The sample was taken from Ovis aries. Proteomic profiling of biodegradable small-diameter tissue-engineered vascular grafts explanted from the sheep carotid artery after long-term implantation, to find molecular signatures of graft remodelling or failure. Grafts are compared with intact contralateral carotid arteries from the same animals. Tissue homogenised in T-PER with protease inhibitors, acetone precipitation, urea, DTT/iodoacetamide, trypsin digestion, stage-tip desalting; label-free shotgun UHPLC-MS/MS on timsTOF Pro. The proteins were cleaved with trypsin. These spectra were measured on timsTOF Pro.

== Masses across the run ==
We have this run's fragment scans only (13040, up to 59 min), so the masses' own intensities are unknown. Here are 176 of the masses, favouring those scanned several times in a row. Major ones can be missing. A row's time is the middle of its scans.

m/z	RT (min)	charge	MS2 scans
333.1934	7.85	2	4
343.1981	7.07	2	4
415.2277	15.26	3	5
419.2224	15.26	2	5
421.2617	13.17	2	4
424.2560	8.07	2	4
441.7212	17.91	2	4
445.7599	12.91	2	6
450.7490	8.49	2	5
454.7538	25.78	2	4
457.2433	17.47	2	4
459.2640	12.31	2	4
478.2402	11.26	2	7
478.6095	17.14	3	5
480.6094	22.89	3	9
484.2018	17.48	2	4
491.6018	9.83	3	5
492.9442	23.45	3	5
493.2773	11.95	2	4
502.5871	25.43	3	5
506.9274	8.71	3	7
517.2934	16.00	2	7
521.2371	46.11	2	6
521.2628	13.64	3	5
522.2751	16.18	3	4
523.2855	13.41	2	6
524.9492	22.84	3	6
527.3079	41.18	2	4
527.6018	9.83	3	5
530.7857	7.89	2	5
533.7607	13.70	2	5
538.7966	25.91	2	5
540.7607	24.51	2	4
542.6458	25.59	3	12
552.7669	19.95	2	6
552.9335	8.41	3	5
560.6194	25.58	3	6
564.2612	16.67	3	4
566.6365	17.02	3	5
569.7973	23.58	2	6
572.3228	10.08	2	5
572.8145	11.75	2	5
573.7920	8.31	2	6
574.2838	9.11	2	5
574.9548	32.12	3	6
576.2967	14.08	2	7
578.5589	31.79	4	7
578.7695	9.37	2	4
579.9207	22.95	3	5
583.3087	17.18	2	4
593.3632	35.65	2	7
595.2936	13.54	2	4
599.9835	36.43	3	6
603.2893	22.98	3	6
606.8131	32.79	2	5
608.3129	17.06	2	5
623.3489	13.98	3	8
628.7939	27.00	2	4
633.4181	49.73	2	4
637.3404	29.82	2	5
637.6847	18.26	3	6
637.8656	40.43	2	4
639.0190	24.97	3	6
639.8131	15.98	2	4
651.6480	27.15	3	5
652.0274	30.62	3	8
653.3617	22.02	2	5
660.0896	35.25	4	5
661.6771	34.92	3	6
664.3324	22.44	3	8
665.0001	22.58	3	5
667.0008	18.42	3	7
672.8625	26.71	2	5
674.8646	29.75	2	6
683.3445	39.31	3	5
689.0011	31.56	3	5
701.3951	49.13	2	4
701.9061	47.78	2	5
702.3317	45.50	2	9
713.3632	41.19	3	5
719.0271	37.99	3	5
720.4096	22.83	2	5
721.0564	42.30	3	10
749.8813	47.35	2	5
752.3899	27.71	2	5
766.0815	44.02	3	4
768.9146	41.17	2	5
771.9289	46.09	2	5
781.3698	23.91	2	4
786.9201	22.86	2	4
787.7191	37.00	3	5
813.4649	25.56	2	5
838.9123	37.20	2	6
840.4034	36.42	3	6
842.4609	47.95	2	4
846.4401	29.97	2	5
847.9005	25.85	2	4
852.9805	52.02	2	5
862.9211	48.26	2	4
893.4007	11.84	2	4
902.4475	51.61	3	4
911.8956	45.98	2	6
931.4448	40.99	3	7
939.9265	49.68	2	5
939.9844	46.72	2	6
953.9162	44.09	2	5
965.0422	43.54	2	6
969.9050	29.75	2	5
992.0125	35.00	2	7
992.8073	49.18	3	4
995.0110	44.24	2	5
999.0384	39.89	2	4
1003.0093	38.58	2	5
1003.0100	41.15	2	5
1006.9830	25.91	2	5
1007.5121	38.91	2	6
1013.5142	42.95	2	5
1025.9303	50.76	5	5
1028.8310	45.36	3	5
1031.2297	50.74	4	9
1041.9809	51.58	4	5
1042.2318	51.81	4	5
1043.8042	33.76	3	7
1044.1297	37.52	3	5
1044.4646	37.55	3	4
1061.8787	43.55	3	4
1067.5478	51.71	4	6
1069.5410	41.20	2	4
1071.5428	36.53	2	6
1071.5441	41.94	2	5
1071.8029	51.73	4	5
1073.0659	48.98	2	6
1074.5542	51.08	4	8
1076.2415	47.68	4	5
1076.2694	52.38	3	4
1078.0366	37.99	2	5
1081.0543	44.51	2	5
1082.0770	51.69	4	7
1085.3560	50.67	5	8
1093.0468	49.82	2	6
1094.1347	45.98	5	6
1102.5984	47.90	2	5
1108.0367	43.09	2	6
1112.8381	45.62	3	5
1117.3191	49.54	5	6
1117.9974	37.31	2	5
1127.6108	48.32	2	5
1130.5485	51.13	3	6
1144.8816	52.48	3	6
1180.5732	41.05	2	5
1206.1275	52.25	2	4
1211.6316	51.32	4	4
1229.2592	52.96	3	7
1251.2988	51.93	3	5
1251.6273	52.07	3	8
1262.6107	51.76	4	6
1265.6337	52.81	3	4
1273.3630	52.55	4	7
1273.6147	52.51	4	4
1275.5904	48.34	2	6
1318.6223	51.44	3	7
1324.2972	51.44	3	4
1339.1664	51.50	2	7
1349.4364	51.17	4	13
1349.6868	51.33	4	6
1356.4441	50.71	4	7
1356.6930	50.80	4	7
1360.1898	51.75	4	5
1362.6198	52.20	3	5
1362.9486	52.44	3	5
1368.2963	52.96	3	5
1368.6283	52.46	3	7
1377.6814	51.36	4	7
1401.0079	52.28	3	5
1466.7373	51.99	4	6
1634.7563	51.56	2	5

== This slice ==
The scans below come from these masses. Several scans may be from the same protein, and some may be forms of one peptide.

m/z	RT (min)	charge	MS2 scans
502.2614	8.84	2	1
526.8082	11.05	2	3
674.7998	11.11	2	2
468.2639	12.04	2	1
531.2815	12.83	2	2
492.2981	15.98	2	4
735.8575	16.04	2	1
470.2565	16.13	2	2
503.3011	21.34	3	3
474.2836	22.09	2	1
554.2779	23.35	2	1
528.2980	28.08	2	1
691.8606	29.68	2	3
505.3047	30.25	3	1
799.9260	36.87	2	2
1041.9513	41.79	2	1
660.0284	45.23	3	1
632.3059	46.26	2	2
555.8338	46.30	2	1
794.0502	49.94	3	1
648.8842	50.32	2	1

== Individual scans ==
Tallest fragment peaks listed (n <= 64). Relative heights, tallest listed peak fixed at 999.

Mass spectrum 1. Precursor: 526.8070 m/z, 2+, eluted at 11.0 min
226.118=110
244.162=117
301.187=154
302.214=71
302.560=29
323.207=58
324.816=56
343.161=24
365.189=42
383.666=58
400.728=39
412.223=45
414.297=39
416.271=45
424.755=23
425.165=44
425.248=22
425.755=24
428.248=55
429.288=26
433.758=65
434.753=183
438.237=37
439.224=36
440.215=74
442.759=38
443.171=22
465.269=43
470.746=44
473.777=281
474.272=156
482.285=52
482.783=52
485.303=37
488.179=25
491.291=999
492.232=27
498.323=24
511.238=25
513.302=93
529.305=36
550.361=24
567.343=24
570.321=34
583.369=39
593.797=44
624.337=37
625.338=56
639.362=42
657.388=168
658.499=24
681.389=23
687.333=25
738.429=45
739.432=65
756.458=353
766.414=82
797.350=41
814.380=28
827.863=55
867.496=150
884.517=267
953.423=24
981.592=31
Peak assignments:
491.29	y9^2
756.46	y7
884.52	y8
657.39	y6
301.19	y3
867.50	y8-NH3
244.16	y2
226.12	internal PQ
440.22	internal PQVD
433.76	y8-H2O^2
739.43	y7-NH3
482.29	y9-H2O^2
482.78	y9-NH3^2
442.76	y8^2
624.34	b6
981.59	y9
429.29	y4
343.16	internal QVD
681.39	internal PQVDIK
Peptide call: APQVDIKGPK
ID confidence: confident
Not ruled out: none
Source protein: PDZ domain-containing protein (JEQ12_008109, A0A835ZS56)

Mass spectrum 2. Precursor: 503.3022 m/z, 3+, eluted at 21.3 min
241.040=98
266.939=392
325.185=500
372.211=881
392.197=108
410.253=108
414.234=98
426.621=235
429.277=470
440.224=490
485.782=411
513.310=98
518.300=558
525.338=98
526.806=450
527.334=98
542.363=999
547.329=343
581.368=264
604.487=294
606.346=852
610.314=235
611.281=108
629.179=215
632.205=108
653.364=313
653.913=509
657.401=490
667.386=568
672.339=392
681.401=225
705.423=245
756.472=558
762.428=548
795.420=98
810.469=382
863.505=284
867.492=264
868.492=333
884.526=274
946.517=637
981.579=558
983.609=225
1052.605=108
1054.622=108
Relative to scan 1, the neutral mass is about 455.29 Da heavier. Shared peaks include scan 1's y4, y6, y7, y8 and y9.
Peak assignments:
542.36	y5
518.30	y10-NH3^2
756.47	y7
981.58	y9
657.40	y6
429.28	y4
526.81	y10^2
884.53	y8
867.49	y8-NH3
681.40	b13^2
1052.61	y10
525.34	y5-NH3
Peptide call: VDIKAPQVDIKGPK
ID confidence: confident
Not ruled out: none
Source protein: PDZ domain-containing protein (JEQ12_008109, A0A835ZS56)

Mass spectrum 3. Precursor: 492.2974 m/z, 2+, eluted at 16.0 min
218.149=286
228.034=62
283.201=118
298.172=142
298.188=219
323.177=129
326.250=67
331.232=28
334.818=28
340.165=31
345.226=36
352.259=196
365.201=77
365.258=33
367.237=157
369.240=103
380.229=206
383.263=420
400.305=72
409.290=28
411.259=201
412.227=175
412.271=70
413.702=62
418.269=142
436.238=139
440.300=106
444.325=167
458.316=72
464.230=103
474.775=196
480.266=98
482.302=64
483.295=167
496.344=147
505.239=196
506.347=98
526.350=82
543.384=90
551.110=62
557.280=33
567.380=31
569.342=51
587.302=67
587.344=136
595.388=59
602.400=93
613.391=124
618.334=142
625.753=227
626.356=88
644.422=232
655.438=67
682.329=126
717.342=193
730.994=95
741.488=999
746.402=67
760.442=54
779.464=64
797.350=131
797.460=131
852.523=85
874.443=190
Peak assignments:
741.49	y7
218.15	y2
644.42	y6
411.26	internal PTVI
444.33	y4
483.30	parent-H2O^2
298.17	internal PTV
543.38	y5
852.52	y8-NH3
526.35	y5-NH3
340.17	b3
331.23	y3
Peptide call: NQPTVIIAK
ID confidence: confident
Not ruled out: none
Source protein: Transketolase (JEQ12_008381, A0A6P3EPF2)

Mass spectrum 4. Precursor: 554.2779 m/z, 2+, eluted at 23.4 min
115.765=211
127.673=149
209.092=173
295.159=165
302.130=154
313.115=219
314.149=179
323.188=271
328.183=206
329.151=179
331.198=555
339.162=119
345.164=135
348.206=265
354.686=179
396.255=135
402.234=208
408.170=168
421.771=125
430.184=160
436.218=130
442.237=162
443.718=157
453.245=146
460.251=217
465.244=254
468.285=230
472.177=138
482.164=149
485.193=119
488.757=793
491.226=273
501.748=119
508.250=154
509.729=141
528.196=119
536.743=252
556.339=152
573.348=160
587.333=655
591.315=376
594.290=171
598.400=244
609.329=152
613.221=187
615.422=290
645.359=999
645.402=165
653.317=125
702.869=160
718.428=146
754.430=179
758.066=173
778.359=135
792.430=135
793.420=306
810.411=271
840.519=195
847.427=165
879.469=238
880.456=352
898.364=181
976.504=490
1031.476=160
Peak assignments:
645.36	y7
488.76	y10^2
331.20	y3
976.50	y10
323.19	y7^2
879.47	y9
402.23	y4
792.43	y8
Peptide call: MPSFGVSAPSK
ID confidence: confident
Not ruled out: none
Source protein: PDZ domain-containing protein (JEQ12_008109, A0A835ZS56)

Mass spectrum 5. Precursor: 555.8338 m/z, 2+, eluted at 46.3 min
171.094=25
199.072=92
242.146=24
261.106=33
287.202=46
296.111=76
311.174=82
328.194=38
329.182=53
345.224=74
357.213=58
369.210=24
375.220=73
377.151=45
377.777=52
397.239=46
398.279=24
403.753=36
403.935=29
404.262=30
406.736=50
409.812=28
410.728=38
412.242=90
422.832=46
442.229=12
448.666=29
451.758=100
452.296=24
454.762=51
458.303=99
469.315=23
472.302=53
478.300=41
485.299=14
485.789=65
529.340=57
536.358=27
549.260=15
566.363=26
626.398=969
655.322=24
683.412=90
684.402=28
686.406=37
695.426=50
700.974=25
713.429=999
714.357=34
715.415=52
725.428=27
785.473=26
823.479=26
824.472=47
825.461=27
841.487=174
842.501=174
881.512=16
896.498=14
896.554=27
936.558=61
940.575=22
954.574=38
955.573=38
Peak assignments:
713.43	y7
626.40	y6
841.49	y8
458.30	y4
412.24	y8-H2O^2
345.22	y3
936.56	b9
357.21	y7^2
529.34	y5
329.18	internal LQS
695.43	y7-H2O
824.47	y8-NH3
328.19	y3-NH3
954.57	y9
955.57	y9+i
823.48	b8
369.21	internal SPAL
Peptide call: [Carbamyl]-ILQSPALGLR
ID confidence: probable
Not ruled out: none
Source protein: IQ motif containing GTPase activating protein 1 (IQGAP1, A0AC11C1R8)

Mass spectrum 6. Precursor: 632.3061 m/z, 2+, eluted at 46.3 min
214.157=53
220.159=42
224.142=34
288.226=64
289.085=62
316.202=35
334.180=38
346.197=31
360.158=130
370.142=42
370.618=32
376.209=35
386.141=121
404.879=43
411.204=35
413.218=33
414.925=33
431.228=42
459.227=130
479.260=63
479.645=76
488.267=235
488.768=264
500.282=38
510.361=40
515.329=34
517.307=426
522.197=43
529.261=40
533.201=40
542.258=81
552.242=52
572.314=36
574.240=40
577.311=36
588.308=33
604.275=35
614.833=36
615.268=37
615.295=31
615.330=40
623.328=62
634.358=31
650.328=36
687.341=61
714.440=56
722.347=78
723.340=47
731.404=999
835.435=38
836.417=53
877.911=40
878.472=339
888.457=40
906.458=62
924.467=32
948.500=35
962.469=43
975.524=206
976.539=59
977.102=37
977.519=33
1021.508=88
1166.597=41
Peak assignments:
731.40	y6
517.31	y4
878.47	y7
488.77	y8^2+i
488.27	y8^2
975.52	y8
459.23	internal DPFV
386.14	b3
479.26	y8-H2O^2
289.09	b2
431.23	y7-NH3^2
533.20	b4
500.28	y4-NH3
Peptide call: [Acetyl]-MDPFVDTLQR
ID confidence: probable
Not ruled out: none
Source protein: Uncharacterized protein (ALDH3B1, A0AC11BPC5)

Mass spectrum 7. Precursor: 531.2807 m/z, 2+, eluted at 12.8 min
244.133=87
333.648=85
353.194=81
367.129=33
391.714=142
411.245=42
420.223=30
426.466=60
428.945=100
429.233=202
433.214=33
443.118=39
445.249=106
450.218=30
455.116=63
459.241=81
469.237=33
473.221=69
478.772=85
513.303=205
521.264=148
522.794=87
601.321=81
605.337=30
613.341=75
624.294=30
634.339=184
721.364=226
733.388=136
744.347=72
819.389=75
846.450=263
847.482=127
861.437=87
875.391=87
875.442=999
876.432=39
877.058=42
Peak assignments:
875.44	y9
721.36	y7
634.34	y6
521.26	y5
244.13	b3
450.22	y4
Peptide call: SVGPSLATDKS
ID confidence: confident
Not ruled out: none
Source protein: Uncharacterized protein (LOC101118478, A0AC11CAE5)

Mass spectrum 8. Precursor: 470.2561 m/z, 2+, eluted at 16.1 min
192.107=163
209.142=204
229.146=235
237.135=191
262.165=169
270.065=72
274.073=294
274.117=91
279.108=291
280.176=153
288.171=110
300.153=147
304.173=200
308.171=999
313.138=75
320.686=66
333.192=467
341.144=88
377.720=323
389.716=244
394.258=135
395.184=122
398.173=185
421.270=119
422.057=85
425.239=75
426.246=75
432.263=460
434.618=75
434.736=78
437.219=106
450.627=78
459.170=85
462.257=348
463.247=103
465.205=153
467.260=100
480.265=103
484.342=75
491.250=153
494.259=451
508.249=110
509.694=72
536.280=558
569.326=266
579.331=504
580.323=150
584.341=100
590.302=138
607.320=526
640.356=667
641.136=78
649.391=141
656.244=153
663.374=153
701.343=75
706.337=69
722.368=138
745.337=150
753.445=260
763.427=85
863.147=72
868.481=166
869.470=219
Peak assignments:
308.17	internal AHV
640.36	y5
607.32	b6
333.19	y2
432.26	y3
569.33	y4
753.45	y6
868.48	y7
300.15	b3
508.25	b5
434.74	y7^2
320.69	y5^2
Peptide call: ADIAHVWK
ID confidence: confident
Not ruled out: none
Source protein: Prenylcysteine oxidase 1 (PCYOX1, A0AC11B272)

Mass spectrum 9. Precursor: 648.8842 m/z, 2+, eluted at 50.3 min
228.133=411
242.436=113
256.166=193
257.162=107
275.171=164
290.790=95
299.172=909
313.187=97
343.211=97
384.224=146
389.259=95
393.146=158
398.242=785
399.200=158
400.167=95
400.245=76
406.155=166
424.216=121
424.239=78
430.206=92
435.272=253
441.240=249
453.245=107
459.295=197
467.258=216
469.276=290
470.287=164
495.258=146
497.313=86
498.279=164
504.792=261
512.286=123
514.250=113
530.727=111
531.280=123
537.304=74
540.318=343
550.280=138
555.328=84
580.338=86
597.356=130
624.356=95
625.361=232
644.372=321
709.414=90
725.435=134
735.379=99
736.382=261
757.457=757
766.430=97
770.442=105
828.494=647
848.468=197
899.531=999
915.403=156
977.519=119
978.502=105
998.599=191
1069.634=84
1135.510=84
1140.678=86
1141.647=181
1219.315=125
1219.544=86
Peak assignments:
899.53	y9
299.17	b3
398.24	b4
757.46	y7
828.49	y8
228.13	b2
540.32	b6
644.37	y6
469.28	b5
459.30	y4
256.17	internal AAI
998.60	y10
275.17	y2
384.22	internal AAIQ
257.16	y2-H2O
313.19	internal AIQ
1140.68	y12
1069.63	y11
Peptide call: [Carbamyl]-LAAVAAINAAIQK
ID confidence: probable
Not ruled out: none
Source protein: IQ motif containing GTPase activating protein 1 (IQGAP1, A0AC11C1R8)

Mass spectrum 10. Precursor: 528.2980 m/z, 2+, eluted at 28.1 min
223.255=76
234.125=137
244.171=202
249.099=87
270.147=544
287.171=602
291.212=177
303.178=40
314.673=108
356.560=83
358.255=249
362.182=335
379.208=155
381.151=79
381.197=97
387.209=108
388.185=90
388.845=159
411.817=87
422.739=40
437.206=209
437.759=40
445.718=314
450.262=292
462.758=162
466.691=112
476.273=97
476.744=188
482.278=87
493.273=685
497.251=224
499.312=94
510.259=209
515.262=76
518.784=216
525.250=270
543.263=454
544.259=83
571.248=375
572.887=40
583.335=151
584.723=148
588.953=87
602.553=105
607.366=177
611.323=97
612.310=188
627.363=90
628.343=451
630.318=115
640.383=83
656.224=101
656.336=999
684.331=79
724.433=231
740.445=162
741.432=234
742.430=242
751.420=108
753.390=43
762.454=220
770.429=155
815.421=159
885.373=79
Peak assignments: no assignments
Peptide call: unidentified

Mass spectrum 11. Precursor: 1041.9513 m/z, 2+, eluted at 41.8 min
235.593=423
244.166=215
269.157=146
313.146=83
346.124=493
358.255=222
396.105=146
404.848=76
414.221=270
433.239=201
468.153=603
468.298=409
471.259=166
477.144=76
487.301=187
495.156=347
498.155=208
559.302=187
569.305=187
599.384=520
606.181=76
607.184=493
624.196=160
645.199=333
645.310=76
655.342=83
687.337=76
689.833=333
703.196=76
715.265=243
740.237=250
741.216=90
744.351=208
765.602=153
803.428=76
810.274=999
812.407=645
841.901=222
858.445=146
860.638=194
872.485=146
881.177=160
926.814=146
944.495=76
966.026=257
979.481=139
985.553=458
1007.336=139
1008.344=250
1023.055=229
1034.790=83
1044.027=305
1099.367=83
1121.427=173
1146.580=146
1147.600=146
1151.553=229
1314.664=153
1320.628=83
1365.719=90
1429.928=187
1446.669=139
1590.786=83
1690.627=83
Peak assignments:
810.27	b7
599.38	y5
346.12	internal TED
985.55	y9
495.16	b4
244.17	y2
624.20	b5
872.49	y8
477.14	b4-H2O
606.18	b5-H2O
Peptide call: C[Pyro-carbamidomethyl]SYTEDAQC[Carbamidomethyl]IDGTIEIPK
ID confidence: unlikely
Not ruled out: none
Source protein: Beta-2-glycoprotein 1 (JEQ12_002363, A0A836CYT8), if the peptide is right

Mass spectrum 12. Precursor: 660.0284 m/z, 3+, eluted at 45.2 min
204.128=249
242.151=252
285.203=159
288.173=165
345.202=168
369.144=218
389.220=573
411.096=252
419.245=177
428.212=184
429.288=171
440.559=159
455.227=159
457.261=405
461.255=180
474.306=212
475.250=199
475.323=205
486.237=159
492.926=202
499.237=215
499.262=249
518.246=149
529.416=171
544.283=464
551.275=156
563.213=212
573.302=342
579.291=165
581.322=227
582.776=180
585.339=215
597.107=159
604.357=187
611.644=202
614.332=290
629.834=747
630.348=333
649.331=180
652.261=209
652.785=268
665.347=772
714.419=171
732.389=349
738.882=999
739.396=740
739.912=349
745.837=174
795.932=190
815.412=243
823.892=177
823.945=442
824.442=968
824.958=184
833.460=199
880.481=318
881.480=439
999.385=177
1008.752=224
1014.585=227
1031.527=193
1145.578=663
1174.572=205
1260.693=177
Peak assignments:
738.88	y14^2
665.35	y13^2
629.83	y12^2
1145.58	y11
389.22	b4
823.95	y16^2
732.39	y7
573.30	y11^2
880.48	y17^2
242.15	internal ALG
815.41	y16-NH3^2
585.34	y6-H2O
475.25	y5
1031.53	y10
428.21	internal AINE
Peptide call: FALGIFAINEAVEKGDVGK
ID confidence: confident
Not ruled out: none
Source protein: IQ motif containing GTPase activating protein 1 (IQGAP1, A0AC11C1R8)

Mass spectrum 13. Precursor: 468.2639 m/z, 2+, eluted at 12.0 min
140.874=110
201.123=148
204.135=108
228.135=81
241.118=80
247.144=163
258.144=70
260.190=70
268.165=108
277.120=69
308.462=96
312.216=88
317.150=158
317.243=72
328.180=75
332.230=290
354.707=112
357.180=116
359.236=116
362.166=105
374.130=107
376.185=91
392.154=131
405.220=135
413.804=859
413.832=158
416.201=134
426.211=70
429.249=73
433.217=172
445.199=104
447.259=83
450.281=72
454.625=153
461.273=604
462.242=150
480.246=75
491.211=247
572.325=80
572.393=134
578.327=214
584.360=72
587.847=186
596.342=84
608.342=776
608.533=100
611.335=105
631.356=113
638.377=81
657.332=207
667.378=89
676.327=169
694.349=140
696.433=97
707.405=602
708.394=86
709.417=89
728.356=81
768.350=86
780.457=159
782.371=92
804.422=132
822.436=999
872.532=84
Peak assignments:
822.44	y7
608.34	y5
461.27	y4
707.41	y6
332.23	y3
491.21	internal DVFE
201.12	a2
804.42	y7-H2O
204.14	y2
376.19	internal VFE
Peptide call: IDVFEKGK
ID confidence: confident
Not ruled out: none
Source protein: Prenylcysteine oxidase 1 (PCYOX1, A0AC11B272)

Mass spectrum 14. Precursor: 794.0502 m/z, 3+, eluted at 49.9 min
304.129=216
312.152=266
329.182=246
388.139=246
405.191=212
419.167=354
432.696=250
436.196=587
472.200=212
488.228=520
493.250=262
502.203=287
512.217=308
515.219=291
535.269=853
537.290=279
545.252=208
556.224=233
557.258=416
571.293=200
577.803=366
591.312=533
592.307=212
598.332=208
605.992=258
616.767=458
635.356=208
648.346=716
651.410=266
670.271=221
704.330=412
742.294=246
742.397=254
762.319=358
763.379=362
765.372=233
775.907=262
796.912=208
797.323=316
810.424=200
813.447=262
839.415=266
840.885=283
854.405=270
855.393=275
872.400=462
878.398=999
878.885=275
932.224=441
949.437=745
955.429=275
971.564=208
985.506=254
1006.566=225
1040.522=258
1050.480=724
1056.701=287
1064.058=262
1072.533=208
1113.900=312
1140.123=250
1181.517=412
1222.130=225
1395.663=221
Peak assignments:
878.40	y7
535.27	y4
949.44	y8
1050.48	y9
648.35	y5
436.20	y3
872.40	b8
1181.52	y10
763.38	y6
419.17	y3-NH3
854.41	b8-H2O
329.18	internal LTN
742.29	b7-NH3
556.22	b5-NH3
1395.66	y12
304.13	internal MTA
Peptide call: ELTNDGELILTMTADDIVC[Carbamidomethyl]TR
ID confidence: confident
Not ruled out: none
Source protein: Nestin (JEQ12_000994, A0A836APV3)

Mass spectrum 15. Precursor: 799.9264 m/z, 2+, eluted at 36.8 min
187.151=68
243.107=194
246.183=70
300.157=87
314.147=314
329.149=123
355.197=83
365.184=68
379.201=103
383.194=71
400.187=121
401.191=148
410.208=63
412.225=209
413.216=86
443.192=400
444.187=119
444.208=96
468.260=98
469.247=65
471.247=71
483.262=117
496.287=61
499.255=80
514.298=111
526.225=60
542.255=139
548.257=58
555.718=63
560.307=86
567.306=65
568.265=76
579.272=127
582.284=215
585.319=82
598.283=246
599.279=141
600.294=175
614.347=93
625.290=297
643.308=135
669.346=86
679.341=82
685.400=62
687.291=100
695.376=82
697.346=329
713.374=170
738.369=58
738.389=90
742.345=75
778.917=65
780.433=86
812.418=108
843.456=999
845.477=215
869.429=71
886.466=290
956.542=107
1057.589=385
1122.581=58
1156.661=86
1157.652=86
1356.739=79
Peak assignments:
843.46	y8
443.19	b4
1057.59	y10
314.15	b3
625.29	b6-H2O
598.28	internal PSVQAD
243.11	b2
542.26	b5
643.31	b6
956.54	y9
300.16	internal AEV
560.31	y5
1156.66	y11
1356.74	y13
246.18	y2
738.37	b7-H2O
Peptide call: [Carbamyl]-AQAEVTLPSVQADVK
ID confidence: probable
Not ruled out: none
Source protein: PDZ domain-containing protein (JEQ12_008109, A0A835ZS56)

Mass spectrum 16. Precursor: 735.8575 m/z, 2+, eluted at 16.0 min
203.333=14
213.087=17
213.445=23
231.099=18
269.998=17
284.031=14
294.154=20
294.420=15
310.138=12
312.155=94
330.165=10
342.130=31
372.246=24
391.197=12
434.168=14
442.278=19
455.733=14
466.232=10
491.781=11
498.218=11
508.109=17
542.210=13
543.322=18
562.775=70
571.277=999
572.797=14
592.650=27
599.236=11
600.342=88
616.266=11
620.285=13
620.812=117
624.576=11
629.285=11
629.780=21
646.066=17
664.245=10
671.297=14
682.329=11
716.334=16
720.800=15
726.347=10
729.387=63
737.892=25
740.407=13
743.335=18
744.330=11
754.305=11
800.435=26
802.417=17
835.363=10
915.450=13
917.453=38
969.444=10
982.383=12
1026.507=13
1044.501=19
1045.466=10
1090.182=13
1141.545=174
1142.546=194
Peak assignments:
571.28	y11^2
1142.55	y11+i
1141.55	y11
620.81	y12^2
312.16	b3-H2O
600.34	y6
729.39	y7
342.13	internal PED
800.44	y8
1044.50	y10
442.28	y4
543.32	y5
231.10	b2
213.09	b2-H2O
671.30	b6
542.21	internal PEDAE
915.45	y9
330.17	b3
Peptide call: ETVPEDAEGTAPVR
ID confidence: confident
Not ruled out: none
Source protein: PDZ domain-containing protein (JEQ12_008109, A0A835ZS56)

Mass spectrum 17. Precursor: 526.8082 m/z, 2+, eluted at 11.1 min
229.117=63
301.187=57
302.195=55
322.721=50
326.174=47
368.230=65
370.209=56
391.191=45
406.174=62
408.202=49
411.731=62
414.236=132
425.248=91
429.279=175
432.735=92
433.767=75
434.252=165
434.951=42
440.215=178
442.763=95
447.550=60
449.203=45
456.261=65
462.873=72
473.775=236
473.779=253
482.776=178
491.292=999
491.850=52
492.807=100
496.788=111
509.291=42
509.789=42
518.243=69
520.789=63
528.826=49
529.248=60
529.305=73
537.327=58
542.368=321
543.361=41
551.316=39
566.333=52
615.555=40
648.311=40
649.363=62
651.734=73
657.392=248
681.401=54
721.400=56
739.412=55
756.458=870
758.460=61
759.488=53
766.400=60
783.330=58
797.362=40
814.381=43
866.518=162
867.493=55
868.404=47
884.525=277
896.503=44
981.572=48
Same precursor as scan 1 and at about the same time. Recurring here: scan 1's y3, y4, y6, y7, y8, y8^2, y9 and y9^2.
Peak assignments:
491.29	y9^2
756.46	y7
542.37	y5
884.53	y8
657.39	y6
440.22	internal PQVD
482.78	y9-NH3^2
429.28	y4
434.25	y8-NH3^2
866.52	y8-H2O
414.24	internal DIKG
442.76	y8^2
229.12	internal DI
301.19	y3
867.49	y8-NH3
981.57	y9
Peptide call: APQVDIKGPK
ID confidence: confident
Not ruled out: none
Source protein: PDZ domain-containing protein (JEQ12_008109, A0A835ZS56)

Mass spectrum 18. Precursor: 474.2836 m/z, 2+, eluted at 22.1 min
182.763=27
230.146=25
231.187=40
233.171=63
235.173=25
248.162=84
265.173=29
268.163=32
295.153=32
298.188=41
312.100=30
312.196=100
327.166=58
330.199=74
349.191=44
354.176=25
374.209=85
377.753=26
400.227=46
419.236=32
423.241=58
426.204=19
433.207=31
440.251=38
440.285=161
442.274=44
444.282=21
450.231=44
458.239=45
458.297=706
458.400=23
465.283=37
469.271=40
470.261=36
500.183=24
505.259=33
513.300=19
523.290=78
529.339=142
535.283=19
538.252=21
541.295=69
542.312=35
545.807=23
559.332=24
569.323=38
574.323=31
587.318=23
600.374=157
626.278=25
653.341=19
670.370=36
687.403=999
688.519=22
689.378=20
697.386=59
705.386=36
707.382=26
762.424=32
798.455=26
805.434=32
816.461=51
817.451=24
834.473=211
Peak assignments:
687.40	y7
458.30	y4
834.47	y8
440.29	y4-H2O
600.37	y6
529.34	y5
248.16	y2
327.17	internal SAAP
816.46	y8-H2O
465.28	parent-H2O^2
670.37	y7-NH3
419.24	b4
265.17	y5^2
230.15	y2-H2O
817.45	y8-NH3
587.32	b6
Peptide call: IFSAAPLTK
ID confidence: confident
Not ruled out: none
Source protein: Prenylcysteine oxidase 1 (PCYOX1, A0AC11B272)

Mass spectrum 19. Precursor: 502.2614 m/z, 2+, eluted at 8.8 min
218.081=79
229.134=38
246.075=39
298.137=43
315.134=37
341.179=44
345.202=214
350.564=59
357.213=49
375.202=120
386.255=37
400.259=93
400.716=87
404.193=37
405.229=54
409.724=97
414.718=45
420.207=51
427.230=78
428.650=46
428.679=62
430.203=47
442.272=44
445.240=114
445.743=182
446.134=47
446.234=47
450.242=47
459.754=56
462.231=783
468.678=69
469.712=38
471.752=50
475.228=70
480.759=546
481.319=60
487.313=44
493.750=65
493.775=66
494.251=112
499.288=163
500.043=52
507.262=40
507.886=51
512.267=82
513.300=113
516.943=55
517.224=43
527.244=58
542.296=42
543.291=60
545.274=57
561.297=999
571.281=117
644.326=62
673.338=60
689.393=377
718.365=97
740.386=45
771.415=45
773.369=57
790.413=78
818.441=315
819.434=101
Peak assignments:
462.23	y4
375.20	y3
445.24	b4
427.23	b4-H2O
493.75	parent-NH3^2
542.30	b5
229.13	y2-NH3
Peptide call: TSQKPSEAR
ID confidence: probable
Not ruled out: none
Source protein: Dynein axonemal light chain 1 (JEQ12_018452, A0A6P3E811)

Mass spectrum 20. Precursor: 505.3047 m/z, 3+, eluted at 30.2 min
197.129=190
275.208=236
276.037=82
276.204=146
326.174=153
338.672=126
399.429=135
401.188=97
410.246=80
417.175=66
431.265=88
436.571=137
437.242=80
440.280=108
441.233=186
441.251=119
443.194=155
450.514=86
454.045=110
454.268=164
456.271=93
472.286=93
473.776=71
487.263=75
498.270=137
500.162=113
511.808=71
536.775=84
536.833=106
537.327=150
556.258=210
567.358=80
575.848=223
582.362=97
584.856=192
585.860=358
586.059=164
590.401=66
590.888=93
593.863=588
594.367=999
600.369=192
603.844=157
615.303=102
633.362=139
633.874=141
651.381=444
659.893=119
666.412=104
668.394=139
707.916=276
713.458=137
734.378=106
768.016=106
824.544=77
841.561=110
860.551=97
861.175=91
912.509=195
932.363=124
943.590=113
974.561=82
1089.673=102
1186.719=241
Peak assignments:
593.86	y10^2
651.38	y11^2
707.92	y12^2
1186.72	y10
275.21	y2
584.86	y10-H2O^2
600.37	y5
454.27	internal KPLD
326.17	internal LDP
841.56	y7
536.83	y9-NH3^2
1089.67	y9
582.36	y5-H2O
472.29	y12^3
Peptide call: VLDPFTIKPLDKK
ID confidence: confident
Not ruled out: none
Source protein: Transketolase (JEQ12_008381, A0A6P3EPF2)

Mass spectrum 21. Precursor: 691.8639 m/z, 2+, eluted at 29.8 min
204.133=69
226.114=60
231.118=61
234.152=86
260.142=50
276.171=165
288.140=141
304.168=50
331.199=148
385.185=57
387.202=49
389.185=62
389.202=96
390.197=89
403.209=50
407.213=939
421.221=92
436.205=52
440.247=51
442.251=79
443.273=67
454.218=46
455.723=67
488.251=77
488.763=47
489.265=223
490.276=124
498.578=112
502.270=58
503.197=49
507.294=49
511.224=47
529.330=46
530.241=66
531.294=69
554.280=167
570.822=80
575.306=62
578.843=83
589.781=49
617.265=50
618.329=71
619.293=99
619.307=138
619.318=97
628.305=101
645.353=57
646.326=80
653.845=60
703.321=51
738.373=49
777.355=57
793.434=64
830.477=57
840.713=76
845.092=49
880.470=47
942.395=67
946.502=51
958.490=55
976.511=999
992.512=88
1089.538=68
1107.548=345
Relative to scan 4, the neutral mass is about 275.17 Da heavier. Recurring here: scan 4's y3, y7, y10 and y10^2.
Peak assignments:
976.51	y10
407.21	b3
1107.55	y11
489.27	y5
554.28	y11^2
276.17	b2
331.20	y3
389.20	b3-H2O
488.25	internal PSFGV
618.33	y12^2
1089.54	y11-H2O
389.19	b7-H2O^2
645.35	y7
958.49	y10-H2O
260.14	internal KM
304.17	internal FGV
738.37	b6
488.76	y10^2
Peptide call: FKMPSFGVSAPSK
ID confidence: confident
Not ruled out: none
Source protein: PDZ domain-containing protein (JEQ12_008109, A0A835ZS56)

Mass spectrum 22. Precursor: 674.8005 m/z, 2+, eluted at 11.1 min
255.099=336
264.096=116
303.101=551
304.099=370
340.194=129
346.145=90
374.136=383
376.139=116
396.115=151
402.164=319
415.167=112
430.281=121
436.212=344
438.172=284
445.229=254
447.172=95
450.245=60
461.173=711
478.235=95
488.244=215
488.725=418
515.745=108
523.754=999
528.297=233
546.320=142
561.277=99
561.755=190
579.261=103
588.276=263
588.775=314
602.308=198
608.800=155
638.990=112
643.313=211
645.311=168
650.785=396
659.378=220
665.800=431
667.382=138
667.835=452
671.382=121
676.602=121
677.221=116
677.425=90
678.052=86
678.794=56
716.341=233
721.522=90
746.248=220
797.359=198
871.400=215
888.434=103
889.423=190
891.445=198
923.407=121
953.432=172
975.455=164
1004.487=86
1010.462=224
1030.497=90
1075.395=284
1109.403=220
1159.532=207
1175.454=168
Peak assignments:
523.75	y11^2
461.17	b4
303.10	b2
665.80	parent-H2O^2
374.14	b3
436.21	y9-NH3^2
588.78	y12^2+i
1075.40	b11
588.28	y12^2
528.30	y4-NH3
871.40	y9-NH3
643.31	y5-NH3
975.46	y10
430.28	y3
579.26	y12-H2O^2
888.43	y9
346.15	a3
Peptide call: [Acetyl]-MEASGGGGDDRVR
ID confidence: confident
Not ruled out: none
Source protein: Vesicle-associated membrane protein 8 (JEQ12_013864, A0A6P3E9W7)

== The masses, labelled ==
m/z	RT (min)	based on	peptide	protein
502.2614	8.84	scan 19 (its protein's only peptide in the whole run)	TSQKPSEAR	Dynein axonemal light chain 1 (A0A6P3E811) (rests on one peptide)
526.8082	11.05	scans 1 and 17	APQVDIKGPK	PDZ domain-containing protein (A0A835ZS56)
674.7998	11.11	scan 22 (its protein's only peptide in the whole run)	[Acetyl]-MEASGGGGDDRVR	Vesicle-associated membrane protein 8 (A0A6P3E9W7) (rests on one peptide)
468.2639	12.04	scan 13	IDVFEKGK	PCYOX1
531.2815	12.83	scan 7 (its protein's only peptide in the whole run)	SVGPSLATDKS	Uncharacterized protein (A0AC11CAE5) (rests on one peptide)
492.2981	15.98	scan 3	NQPTVIIAK	Transketolase (A0A6P3EPF2)
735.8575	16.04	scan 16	ETVPEDAEGTAPVR	PDZ domain-containing protein (A0A835ZS56)
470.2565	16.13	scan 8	ADIAHVWK	PCYOX1
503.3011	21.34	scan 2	VDIKAPQVDIKGPK	PDZ domain-containing protein (A0A835ZS56)
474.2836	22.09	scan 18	IFSAAPLTK	PCYOX1
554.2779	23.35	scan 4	MPSFGVSAPSK	PDZ domain-containing protein (A0A835ZS56)
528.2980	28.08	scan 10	unknown	-
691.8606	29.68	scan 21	FKMPSFGVSAPSK	PDZ domain-containing protein (A0A835ZS56)
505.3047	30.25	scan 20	VLDPFTIKPLDKK	Transketolase (A0A6P3EPF2)
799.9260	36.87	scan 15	[Carbamyl]-AQAEVTLPSVQADVK	PDZ domain-containing protein (A0A835ZS56)
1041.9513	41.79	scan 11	C[Pyro-carbamidomethyl]SYTEDAQC[Carbamidomethyl]IDGTIEIPK (only a guess)	Beta-2-glycoprotein 1 (A0A836CYT8), if the peptide is right
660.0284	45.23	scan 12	FALGIFAINEAVEKGDVGK	IQGAP1
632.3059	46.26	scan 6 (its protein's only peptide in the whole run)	[Acetyl]-MDPFVDTLQR	ALDH3B1 (rests on one peptide)
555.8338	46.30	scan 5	[Carbamyl]-ILQSPALGLR	IQGAP1
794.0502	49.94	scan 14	ELTNDGELILTMTADDIVC[Carbamidomethyl]TR	Nestin (A0A836APV3)
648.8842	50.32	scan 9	[Carbamyl]-LAAVAAINAAIQK	IQGAP1

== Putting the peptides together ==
- Scans 1, 2, 4, 15, 16, 17 and 21: 6 peptides of PDZ domain-containing protein (JEQ12_008109, A0A835ZS56). These scans cover residues 449-462, 617-631, 691-704 and 760-772 of its 4106 residues.
- Scans 3 and 20: 2 peptides of Transketolase (JEQ12_008381, A0A6P3EPF2). These scans cover residues 233-241 and 531-543 of its 623 residues.
- Scans 5, 9 and 12: 3 peptides of IQ motif containing GTPase activating protein 1 (IQGAP1, A0AC11C1R8). These scans cover residues 327-336, 389-401 and 623-641 of its 1657 residues.
- Scans 8, 13 and 18: 3 peptides of Prenylcysteine oxidase 1 (PCYOX1, A0AC11B272). These scans cover residues 66-73 and 402-418 of its 508 residues.